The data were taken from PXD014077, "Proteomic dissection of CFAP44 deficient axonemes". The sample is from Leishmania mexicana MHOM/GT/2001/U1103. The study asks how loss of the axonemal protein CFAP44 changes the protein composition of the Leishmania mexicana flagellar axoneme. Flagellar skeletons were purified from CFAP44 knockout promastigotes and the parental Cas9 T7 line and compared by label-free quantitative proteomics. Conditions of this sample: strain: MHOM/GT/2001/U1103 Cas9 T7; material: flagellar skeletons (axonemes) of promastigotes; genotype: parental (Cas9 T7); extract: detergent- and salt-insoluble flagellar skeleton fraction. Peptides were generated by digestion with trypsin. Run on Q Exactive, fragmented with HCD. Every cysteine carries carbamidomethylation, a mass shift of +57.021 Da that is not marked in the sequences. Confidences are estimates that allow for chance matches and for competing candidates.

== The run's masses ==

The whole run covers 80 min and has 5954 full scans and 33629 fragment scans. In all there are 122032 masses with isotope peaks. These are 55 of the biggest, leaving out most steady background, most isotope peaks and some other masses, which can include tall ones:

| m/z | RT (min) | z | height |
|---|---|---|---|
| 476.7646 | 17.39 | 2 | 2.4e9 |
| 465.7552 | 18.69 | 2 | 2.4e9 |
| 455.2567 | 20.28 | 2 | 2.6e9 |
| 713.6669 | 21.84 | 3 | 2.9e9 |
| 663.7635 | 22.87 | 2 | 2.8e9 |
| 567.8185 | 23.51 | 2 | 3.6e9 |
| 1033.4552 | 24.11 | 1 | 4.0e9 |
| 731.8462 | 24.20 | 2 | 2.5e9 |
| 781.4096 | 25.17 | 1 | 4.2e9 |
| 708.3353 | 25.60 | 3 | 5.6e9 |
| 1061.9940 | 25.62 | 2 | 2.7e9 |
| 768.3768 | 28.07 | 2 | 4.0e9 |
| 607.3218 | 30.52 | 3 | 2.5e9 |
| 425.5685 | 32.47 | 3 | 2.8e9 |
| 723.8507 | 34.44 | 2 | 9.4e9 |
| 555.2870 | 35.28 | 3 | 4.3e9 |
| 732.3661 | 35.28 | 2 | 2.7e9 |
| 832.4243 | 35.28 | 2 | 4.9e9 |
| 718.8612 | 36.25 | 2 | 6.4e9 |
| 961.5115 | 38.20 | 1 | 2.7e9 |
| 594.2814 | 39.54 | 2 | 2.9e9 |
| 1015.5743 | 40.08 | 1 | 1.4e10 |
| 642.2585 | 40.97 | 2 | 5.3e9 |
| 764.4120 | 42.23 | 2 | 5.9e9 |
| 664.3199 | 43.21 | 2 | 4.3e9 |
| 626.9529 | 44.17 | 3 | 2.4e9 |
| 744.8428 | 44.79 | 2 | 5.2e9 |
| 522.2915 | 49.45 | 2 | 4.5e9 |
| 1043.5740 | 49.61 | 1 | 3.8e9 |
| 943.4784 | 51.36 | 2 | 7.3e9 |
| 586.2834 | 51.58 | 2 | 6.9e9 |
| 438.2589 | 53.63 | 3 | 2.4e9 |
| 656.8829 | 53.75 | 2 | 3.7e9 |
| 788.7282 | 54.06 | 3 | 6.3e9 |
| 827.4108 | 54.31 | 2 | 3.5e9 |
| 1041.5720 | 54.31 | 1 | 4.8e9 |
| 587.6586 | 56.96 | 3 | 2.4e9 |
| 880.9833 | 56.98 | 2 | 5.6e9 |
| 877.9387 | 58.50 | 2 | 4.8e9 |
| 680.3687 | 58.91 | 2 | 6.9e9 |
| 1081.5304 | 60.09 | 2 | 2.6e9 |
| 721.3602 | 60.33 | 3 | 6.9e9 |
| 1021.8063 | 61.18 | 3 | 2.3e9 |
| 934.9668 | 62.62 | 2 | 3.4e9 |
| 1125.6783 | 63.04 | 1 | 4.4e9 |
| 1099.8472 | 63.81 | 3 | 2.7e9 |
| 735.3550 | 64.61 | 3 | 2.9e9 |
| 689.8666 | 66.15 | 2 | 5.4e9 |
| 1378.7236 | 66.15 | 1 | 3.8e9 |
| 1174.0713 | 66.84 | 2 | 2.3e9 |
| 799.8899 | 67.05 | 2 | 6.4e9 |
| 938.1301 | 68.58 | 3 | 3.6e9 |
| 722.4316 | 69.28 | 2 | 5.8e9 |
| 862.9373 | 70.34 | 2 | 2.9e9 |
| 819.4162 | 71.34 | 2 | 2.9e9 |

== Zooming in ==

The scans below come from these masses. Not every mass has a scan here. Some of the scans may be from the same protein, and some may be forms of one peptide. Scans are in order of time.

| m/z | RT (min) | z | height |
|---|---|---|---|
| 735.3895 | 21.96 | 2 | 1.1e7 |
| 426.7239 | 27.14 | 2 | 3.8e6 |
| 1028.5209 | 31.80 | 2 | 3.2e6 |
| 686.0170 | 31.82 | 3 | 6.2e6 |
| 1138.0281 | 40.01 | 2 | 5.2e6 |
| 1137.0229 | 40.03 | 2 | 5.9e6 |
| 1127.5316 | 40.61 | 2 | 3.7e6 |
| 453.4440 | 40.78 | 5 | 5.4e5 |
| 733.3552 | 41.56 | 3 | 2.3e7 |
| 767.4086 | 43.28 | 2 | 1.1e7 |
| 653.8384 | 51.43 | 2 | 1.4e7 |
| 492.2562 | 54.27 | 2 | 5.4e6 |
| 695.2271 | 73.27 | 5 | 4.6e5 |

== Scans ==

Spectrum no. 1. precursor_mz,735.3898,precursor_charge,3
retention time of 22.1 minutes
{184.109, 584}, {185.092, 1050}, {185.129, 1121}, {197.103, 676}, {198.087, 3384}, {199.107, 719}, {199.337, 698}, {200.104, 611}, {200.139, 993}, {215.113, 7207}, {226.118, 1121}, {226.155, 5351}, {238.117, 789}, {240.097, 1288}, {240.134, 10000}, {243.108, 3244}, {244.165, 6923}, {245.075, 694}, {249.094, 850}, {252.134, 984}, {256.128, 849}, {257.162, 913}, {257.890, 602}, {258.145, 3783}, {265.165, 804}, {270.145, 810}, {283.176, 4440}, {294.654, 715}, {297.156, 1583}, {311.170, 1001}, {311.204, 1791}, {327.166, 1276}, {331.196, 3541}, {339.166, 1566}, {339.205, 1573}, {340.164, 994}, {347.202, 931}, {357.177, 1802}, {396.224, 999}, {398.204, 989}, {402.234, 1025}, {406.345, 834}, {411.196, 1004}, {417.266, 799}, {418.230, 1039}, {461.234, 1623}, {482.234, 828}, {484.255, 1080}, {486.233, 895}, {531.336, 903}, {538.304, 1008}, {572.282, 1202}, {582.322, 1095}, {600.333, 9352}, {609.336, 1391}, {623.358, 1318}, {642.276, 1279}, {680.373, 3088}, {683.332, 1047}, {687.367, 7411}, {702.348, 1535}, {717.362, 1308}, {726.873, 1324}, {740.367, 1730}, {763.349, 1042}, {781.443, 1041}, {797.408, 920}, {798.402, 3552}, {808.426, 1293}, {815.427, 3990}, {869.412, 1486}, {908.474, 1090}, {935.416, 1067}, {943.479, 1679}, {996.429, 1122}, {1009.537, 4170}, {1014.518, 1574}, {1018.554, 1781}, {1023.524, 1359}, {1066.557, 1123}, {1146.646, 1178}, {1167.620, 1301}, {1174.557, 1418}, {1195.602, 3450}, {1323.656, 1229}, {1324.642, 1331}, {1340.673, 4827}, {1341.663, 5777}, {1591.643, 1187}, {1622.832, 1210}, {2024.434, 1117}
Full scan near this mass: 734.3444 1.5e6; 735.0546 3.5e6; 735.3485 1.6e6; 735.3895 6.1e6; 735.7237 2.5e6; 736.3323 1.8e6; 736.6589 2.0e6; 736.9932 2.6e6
Annotated peaks: 215.113: a4, 226.118: internal GAP, 226.155: y2-18, 238.117: internal PSA-18, 240.134: internal APA, 243.108: b4, 244.165: y2, 252.134: internal PTA-18, 256.128: internal PSA, 270.145: internal PTA, 283.176: internal GPK, 297.156: internal GAPA, 311.170: internal APAA, 327.166: internal PSAA, 331.196: y3, 340.164: b5, 357.177: internal SPTA, 396.224: internal PAAVG, 398.204: internal PSAAA, 402.234: y4, 411.196: b6, 482.234: b7, 582.322: y6-18, 600.333: y6, 687.367: y7, 717.362: b10-18, 797.408: y8-18, 798.402: y8-17, 815.427: y8, 943.479: y9, 1014.518: y10, 1323.656: y14-17, 1340.673: y14, 1622.832: y17
Best candidate: GGGAPAAVGPKPSAAAQQSPTASPK isolated at M+1, probability 99%

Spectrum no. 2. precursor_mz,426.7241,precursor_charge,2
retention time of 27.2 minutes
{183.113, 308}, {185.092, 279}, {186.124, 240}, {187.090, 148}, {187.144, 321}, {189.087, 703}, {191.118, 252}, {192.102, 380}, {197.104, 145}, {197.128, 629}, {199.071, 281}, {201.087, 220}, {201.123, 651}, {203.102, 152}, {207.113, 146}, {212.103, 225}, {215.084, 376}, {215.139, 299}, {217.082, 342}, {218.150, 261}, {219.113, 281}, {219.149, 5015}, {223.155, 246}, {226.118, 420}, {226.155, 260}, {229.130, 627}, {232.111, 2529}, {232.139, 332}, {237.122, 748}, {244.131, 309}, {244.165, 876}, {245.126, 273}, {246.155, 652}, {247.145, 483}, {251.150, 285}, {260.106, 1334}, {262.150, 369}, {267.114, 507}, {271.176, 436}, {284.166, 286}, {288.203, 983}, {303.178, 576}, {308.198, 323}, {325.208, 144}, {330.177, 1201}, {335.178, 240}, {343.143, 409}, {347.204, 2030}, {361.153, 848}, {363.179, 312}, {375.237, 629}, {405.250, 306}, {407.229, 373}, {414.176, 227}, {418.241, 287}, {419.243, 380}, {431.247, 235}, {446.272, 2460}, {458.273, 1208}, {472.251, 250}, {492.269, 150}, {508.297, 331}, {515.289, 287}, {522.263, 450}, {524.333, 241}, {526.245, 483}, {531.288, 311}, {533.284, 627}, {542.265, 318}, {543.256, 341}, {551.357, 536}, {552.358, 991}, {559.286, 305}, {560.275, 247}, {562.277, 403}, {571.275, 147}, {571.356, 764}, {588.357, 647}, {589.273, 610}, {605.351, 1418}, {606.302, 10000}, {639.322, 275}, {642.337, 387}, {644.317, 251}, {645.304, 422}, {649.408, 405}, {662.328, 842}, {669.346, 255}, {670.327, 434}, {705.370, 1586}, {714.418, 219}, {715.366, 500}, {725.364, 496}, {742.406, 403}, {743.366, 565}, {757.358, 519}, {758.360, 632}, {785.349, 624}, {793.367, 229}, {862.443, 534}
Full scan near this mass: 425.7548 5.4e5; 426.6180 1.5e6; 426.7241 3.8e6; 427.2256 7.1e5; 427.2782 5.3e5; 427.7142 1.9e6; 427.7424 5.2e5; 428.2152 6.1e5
Annotated peaks: 219.149: a2, 246.155: y2, 247.145: b2, 330.177: y3-17, 343.143: internal CVT-18, 347.204: y3, 361.153: internal CVT, 446.272: y4, 606.302: y5, 705.370: y6
Best candidate: FVCVTAR, probability 99%

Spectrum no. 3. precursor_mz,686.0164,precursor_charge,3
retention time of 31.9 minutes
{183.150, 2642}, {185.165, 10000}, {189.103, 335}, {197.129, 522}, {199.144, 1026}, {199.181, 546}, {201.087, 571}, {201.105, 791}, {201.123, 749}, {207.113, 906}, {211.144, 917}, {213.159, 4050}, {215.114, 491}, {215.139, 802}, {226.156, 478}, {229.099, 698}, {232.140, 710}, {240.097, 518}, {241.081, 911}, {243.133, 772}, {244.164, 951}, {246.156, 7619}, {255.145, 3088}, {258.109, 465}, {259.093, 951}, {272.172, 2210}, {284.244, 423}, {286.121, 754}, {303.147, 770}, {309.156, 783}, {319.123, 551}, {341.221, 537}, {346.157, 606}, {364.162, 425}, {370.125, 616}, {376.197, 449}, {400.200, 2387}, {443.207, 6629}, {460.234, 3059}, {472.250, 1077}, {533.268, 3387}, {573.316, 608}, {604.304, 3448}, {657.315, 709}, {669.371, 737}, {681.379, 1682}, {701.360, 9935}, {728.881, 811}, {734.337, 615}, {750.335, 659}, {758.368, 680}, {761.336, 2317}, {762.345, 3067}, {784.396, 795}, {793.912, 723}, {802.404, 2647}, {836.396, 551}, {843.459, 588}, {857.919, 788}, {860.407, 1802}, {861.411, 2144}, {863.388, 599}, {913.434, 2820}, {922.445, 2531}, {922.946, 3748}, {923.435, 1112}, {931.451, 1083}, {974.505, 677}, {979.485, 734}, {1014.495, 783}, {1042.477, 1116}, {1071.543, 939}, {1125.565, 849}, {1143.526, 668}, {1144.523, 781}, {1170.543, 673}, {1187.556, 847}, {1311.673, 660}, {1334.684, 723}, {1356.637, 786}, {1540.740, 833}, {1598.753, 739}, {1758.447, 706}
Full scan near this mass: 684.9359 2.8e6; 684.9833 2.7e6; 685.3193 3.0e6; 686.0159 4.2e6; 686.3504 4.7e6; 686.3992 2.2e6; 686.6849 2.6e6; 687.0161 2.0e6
Annotated peaks: 185.165: a2, 201.087: internal AE, 213.159: b2, 215.139: internal LE-28, 240.097: internal QE-18, 241.081: internal EE-18, 243.133: internal LE, 246.156: y2, 258.109: internal QE, 259.093: internal EE, 533.268: y5, 604.304: y6, 701.360: y7, 728.881: y13^2+, 784.396: y8-18, 802.404: y8, 857.919: y15^2+, 913.434: y9-18, 922.445: y16^2+, 922.946: y16^2+ M+1, 931.451: y9, 1042.477: y10-17, 1170.543: y11-17, 1187.556: y11
Best candidate: VLEEELRQQETPASAEAR, probability 99%

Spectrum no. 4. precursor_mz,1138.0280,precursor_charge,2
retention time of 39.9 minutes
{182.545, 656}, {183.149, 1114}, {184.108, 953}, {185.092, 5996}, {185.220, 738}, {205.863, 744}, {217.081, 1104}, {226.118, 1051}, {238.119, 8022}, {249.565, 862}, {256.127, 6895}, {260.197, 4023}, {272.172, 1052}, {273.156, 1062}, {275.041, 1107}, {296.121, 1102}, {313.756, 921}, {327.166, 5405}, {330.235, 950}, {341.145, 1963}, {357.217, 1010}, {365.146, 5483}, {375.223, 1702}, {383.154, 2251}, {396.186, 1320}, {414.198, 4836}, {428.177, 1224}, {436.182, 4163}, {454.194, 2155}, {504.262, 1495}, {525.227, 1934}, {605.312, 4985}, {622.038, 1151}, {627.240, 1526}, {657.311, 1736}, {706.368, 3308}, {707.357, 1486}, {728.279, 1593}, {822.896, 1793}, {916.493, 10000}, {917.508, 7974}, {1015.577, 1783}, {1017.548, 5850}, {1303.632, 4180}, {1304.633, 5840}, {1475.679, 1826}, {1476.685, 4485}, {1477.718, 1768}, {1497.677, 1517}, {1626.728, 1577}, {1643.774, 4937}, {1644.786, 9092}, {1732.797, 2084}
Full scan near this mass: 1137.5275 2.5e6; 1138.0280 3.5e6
Annotated peaks: 217.081: b2, 226.118: internal PAG, 238.119: internal PSA-18, 256.127: internal PSA, 260.197: y2, 296.121: b3-18, 327.166: internal PSAA, 341.145: internal PAGD, 357.217: y3-18, 375.223: y3, 383.154: b4-18, 414.198: internal PSAAS, 454.194: b5-18, 504.262: y4, 525.227: b6-18, 605.312: y5, 657.311: internal PLTTED, 706.368: y6, 916.493: y8, 1017.548: y9, 1303.632: y13, 1304.633: y13 M+1, 1475.679: y15, 1476.685: y15 M+1, 1626.728: y17-17, 1643.774: y17, 1644.786: y17 M+1
Best candidate: ESPSAASPAGDGGGDTPLTTEDLK isolated at M+2, probability 90%

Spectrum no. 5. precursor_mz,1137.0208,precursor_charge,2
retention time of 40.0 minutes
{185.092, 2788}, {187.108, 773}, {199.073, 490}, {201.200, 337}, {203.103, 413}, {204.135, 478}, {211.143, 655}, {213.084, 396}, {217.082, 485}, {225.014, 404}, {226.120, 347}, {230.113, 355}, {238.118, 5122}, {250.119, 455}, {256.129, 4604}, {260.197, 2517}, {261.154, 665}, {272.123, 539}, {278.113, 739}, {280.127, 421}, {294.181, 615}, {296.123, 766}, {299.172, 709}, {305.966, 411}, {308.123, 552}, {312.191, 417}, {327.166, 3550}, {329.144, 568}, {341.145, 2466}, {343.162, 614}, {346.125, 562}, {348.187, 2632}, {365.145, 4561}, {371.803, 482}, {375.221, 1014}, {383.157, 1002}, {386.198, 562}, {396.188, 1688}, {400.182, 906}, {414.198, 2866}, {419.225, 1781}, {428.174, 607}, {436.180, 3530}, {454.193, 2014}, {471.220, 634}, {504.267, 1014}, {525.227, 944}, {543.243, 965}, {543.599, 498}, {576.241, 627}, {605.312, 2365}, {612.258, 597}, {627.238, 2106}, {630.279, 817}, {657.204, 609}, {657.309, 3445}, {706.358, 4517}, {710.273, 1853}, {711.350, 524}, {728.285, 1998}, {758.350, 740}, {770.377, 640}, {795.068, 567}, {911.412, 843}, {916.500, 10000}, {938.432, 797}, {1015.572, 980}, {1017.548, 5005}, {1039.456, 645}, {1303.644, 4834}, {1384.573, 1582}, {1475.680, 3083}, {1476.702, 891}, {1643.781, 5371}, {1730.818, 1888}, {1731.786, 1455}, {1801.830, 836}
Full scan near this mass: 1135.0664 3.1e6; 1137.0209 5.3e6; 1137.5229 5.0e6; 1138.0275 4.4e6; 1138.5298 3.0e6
Annotated peaks: 185.092: internal SP, 199.073: b2-18, 203.103: internal TT, 211.143: internal PL, 217.082: b2, 226.120: internal PAG, 230.113: internal SAA, 238.118: internal PSA-18, 256.129: internal PSA, 260.197: y2, 272.123: internal SPS, 294.181: internal TPL-18, 296.123: b3-18, 312.191: internal TPL, 327.166: internal PSAA, 341.145: internal PAGD, 343.162: internal SPSA, 346.125: internal TED, 375.221: y3, 383.157: b4-18, 414.198: internal PSAAS, 454.193: b5-18, 504.267: y4, 525.227: b6-18, 543.243: b6, 605.312: y5, 612.258: b7-18, 630.279: b7, 657.309: internal PLTTED, 706.358: y6, 916.500: y8, 1017.548: y9, 1303.644: y13, 1475.680: y15, 1643.781: y17, 1730.818: y18, 1801.830: y19
Best candidate: ESPSAASPAGDGGGDTPLTTEDLK, probability 99%

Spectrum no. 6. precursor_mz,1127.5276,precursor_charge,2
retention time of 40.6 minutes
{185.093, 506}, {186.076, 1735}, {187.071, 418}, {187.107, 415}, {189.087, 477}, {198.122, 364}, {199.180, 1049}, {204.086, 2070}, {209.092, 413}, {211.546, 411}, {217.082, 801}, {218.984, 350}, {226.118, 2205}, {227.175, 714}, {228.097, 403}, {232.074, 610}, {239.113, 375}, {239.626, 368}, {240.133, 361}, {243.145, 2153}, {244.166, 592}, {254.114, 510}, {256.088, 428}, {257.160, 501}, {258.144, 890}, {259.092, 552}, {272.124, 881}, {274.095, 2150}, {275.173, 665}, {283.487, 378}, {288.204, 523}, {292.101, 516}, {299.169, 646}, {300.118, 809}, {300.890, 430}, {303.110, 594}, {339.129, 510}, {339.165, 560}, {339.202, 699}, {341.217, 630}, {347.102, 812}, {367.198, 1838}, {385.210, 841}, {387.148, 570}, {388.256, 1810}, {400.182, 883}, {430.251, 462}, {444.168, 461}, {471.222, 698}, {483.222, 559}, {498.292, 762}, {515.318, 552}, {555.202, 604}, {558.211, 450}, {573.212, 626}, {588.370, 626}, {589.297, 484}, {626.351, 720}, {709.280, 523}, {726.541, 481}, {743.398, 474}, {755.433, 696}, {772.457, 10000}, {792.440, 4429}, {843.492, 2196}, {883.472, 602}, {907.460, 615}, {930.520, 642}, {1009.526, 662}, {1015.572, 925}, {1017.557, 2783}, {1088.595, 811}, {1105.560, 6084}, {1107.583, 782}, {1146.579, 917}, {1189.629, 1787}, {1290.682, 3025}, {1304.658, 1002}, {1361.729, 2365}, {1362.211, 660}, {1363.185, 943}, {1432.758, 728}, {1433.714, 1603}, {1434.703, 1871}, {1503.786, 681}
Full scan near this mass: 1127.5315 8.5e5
Annotated peaks: 189.087: a2, 217.082: b2, 254.114: internal PSS-18, 257.160: y2-18, 258.144: y2-17, 272.124: internal PSS, 275.173: y2, 300.118: b3-18, 303.110: internal CAA, 347.102: internal GEC, 385.210: internal PSSL, 387.148: b4-18, 388.256: y3, 444.168: b5-18, 498.292: internal PSSLL, 573.212: b6-18, 588.370: y5, 626.351: internal PSSLLQ, 743.398: y16-18^2+, 755.433: y7-17, 772.457: y7, 843.492: y8, 930.520: y9, 1017.557: y10, 1088.595: y11, 1189.629: y12, 1290.682: y13, 1361.729: y14, 1432.758: y15, 1503.786: y16
Best candidate: SETSGECAAATTASSAPSSLLQK, probability 99%

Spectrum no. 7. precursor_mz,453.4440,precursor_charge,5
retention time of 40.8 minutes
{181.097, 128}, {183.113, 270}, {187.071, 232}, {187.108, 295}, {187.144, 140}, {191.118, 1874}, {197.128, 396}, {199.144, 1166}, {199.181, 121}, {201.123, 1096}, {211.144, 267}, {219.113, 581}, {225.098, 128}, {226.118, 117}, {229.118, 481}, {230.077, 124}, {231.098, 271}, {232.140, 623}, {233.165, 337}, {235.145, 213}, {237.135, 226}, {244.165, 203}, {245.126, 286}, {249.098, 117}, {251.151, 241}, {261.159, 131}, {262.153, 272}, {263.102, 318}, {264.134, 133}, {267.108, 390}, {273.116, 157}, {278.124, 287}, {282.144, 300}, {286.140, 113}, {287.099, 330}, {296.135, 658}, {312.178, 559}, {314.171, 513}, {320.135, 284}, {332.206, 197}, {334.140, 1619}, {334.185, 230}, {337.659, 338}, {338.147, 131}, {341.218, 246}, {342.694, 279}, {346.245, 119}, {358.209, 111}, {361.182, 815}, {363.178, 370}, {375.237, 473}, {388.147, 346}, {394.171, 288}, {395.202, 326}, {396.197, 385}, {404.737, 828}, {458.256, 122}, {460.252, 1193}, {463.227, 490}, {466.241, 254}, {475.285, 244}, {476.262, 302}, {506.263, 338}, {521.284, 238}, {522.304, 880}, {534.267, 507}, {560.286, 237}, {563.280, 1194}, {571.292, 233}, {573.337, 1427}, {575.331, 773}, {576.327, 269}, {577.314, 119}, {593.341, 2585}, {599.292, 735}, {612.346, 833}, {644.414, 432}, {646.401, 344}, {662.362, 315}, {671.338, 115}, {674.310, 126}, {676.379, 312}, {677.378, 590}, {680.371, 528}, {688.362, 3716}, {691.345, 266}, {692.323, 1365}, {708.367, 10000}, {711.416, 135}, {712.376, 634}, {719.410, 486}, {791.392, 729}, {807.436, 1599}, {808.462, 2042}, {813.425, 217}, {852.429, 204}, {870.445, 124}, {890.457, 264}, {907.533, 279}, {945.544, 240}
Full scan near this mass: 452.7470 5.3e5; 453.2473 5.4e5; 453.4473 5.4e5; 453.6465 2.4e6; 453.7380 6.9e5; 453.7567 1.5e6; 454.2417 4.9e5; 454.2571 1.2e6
Annotated peaks: 282.144: y5^2+, 312.178: y2, 337.659: y6-18^2+, 338.147: y6-17^2+, 396.197: y7^2+, 506.263: y4, 563.280: y5, 674.310: y6-18, 692.323: y6, 791.392: y7, 890.457: y8, 945.544: b9
Best candidate: GLVTPQHLVPTTEVVEGGHHR, probability 90%

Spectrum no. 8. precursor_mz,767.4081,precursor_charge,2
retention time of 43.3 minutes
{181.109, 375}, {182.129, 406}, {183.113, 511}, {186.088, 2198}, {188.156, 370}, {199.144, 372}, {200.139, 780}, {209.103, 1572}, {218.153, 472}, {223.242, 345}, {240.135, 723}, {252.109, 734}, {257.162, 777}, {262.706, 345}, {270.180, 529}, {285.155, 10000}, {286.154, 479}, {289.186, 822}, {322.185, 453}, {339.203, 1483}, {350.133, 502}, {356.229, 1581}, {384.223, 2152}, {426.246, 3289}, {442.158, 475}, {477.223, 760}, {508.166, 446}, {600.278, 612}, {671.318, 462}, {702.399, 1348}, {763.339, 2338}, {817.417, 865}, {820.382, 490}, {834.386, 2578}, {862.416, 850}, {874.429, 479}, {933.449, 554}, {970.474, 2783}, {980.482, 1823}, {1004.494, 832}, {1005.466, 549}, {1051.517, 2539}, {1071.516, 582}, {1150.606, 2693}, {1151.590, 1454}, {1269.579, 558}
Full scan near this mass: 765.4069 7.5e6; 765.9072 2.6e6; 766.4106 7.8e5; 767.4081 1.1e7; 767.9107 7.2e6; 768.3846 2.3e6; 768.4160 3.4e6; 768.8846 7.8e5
Annotated peaks: no assignments
Best candidate: no confident match

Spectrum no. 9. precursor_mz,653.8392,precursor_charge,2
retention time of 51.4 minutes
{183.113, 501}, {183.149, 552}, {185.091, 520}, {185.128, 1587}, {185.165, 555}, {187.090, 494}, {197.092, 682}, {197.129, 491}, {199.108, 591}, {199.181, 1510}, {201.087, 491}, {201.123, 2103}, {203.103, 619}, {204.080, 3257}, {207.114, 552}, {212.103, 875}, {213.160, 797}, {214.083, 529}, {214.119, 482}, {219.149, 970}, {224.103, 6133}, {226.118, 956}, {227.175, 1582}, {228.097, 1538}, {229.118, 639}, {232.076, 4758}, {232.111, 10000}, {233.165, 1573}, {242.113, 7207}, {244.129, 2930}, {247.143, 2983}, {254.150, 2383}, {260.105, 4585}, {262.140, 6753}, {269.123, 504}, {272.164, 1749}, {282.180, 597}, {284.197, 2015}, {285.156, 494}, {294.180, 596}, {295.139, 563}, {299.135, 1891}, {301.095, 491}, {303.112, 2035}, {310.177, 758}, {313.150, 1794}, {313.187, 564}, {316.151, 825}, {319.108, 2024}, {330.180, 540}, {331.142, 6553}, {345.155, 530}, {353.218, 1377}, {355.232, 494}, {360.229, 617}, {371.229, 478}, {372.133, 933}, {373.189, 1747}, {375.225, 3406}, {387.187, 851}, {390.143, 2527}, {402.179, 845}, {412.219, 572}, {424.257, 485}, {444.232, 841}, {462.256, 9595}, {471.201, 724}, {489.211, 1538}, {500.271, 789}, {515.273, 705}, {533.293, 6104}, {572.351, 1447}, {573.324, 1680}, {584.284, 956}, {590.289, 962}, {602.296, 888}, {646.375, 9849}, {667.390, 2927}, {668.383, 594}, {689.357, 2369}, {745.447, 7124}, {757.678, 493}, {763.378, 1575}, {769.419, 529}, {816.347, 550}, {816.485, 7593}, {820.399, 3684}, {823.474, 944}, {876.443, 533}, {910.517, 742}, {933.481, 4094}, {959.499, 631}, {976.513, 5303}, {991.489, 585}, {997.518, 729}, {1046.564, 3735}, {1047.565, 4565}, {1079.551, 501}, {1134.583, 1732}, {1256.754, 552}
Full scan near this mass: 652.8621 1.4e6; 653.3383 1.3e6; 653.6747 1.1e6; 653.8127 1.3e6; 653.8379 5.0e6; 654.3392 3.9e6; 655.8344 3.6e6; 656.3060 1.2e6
Annotated peaks: 242.113: b3-18, 244.129: y2-18, 262.140: y2, 284.197: internal AVL, 301.095: internal SAC-18, 303.112: internal ACA, 313.150: b4-18, 316.151: internal SLD, 319.108: internal SAC, 331.142: internal CAV, 355.232: internal AVLA, 371.229: internal VLAS, 375.225: y3, 387.187: internal ASLD, 390.143: internal SACA, 402.179: internal ACAV, 462.256: y4, 533.293: y5, 646.375: y6, 745.447: y7, 816.485: y8, 976.513: y9, 1134.583: y11
Best candidate: ATSACAVLASLDK, probability 99%

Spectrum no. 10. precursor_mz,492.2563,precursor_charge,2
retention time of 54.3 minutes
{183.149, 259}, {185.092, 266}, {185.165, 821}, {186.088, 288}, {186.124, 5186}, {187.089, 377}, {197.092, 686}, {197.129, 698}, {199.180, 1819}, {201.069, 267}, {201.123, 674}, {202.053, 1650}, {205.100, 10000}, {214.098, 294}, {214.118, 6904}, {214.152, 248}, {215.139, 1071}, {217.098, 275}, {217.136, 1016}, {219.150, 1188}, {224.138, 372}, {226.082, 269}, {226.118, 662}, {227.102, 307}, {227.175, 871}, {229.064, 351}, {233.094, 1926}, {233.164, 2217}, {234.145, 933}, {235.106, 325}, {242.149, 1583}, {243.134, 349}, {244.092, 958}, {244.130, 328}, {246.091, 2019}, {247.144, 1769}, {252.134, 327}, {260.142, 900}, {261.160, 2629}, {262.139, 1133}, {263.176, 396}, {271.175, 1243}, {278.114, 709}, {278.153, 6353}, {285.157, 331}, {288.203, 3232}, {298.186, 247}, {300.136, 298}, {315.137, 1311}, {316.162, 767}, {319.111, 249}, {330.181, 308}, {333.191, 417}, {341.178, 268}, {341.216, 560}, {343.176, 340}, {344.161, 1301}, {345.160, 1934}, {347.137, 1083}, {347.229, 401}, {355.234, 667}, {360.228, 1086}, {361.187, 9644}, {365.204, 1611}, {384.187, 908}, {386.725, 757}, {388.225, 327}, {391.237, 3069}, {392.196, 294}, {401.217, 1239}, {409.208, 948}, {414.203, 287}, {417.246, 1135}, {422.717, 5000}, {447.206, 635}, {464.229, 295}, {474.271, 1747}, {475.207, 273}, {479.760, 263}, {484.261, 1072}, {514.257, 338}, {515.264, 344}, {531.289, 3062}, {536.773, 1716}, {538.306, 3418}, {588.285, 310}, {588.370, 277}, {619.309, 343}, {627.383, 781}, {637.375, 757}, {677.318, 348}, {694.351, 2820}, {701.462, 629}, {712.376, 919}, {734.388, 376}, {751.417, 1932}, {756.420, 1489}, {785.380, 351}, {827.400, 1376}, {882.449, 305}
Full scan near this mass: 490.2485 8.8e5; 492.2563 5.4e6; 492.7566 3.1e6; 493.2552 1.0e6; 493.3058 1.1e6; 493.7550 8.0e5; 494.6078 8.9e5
Annotated peaks: 205.100: a2, 233.094: b2, 260.142: y2-18, 278.153: y2, 345.160: internal MNV, 347.137: b3, 360.228: internal VFL, 361.187: internal NVF, 391.237: y3, 474.271: internal NVFL, 538.306: y4, 637.375: y5, 734.388: y6-17, 751.417: y6, 882.449: y7
Best candidate: TMNVFLMK, probability 99%

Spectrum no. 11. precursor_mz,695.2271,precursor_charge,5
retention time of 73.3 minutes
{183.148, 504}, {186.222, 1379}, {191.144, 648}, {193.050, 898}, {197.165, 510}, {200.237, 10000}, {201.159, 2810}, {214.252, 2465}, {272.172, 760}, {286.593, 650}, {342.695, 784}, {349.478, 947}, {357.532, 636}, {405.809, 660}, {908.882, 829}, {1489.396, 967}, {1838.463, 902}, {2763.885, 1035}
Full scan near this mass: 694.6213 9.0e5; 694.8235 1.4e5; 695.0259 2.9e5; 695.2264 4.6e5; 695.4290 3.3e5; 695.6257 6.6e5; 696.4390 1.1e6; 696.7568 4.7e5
Annotated peaks: no assignments
Best candidate: no peptide assigned

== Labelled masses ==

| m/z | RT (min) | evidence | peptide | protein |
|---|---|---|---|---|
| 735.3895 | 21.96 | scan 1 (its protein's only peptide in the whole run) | GGGAPAAVGPKPSAAAQQSPTASPK isolated at M+1 | non-specific serine/threonine protein kinase (E9B2E7) (rests on one peptide) |
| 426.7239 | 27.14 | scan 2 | FVCVTAR | DUF4456 domain-containing protein (E9AUU1) |
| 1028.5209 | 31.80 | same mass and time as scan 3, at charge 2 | VLEEELRQQETPASAEAR | DUF4456 domain-containing protein (E9AUU1) |
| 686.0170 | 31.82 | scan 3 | VLEEELRQQETPASAEAR | DUF4456 domain-containing protein (E9AUU1) |
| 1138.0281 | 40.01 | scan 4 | ESPSAASPAGDGGGDTPLTTEDLK isolated at M+2 | DUF4456 domain-containing protein (E9AUU1) |
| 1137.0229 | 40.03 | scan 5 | ESPSAASPAGDGGGDTPLTTEDLK | DUF4456 domain-containing protein (E9AUU1) |
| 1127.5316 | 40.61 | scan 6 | SETSGECAAATTASSAPSSLLQK | Transmembrane protein (E9AY26) |
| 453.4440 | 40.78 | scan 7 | GLVTPQHLVPTTEVVEGGHHR | DUF4456 domain-containing protein (E9AUU1) |
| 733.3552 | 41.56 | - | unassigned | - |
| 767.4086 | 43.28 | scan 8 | unassigned | - |
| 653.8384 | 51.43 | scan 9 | ATSACAVLASLDK | DUF4456 domain-containing protein (E9AUU1) |
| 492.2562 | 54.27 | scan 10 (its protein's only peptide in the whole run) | TMNVFLMK | non-specific serine/threonine protein kinase (E9B2E7) (rests on one peptide) |
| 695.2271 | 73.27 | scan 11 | unassigned | - |

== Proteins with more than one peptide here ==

- Scans 1 and 10: 2 peptides of non-specific serine/threonine protein kinase (LMXM_31_0260, E9B2E7). These scans cover residues 130-137 and 351-375 of its 1362 residues.
- Scans 2, 3, 4, 5, 7 and 9: 5 peptides of DUF4456 domain-containing protein (LMXM_20_1520, E9AUU1). These scans cover residues 490-507, 621-627, 995-1018, 1038-1050 and 1328-1348 of its 1583 residues.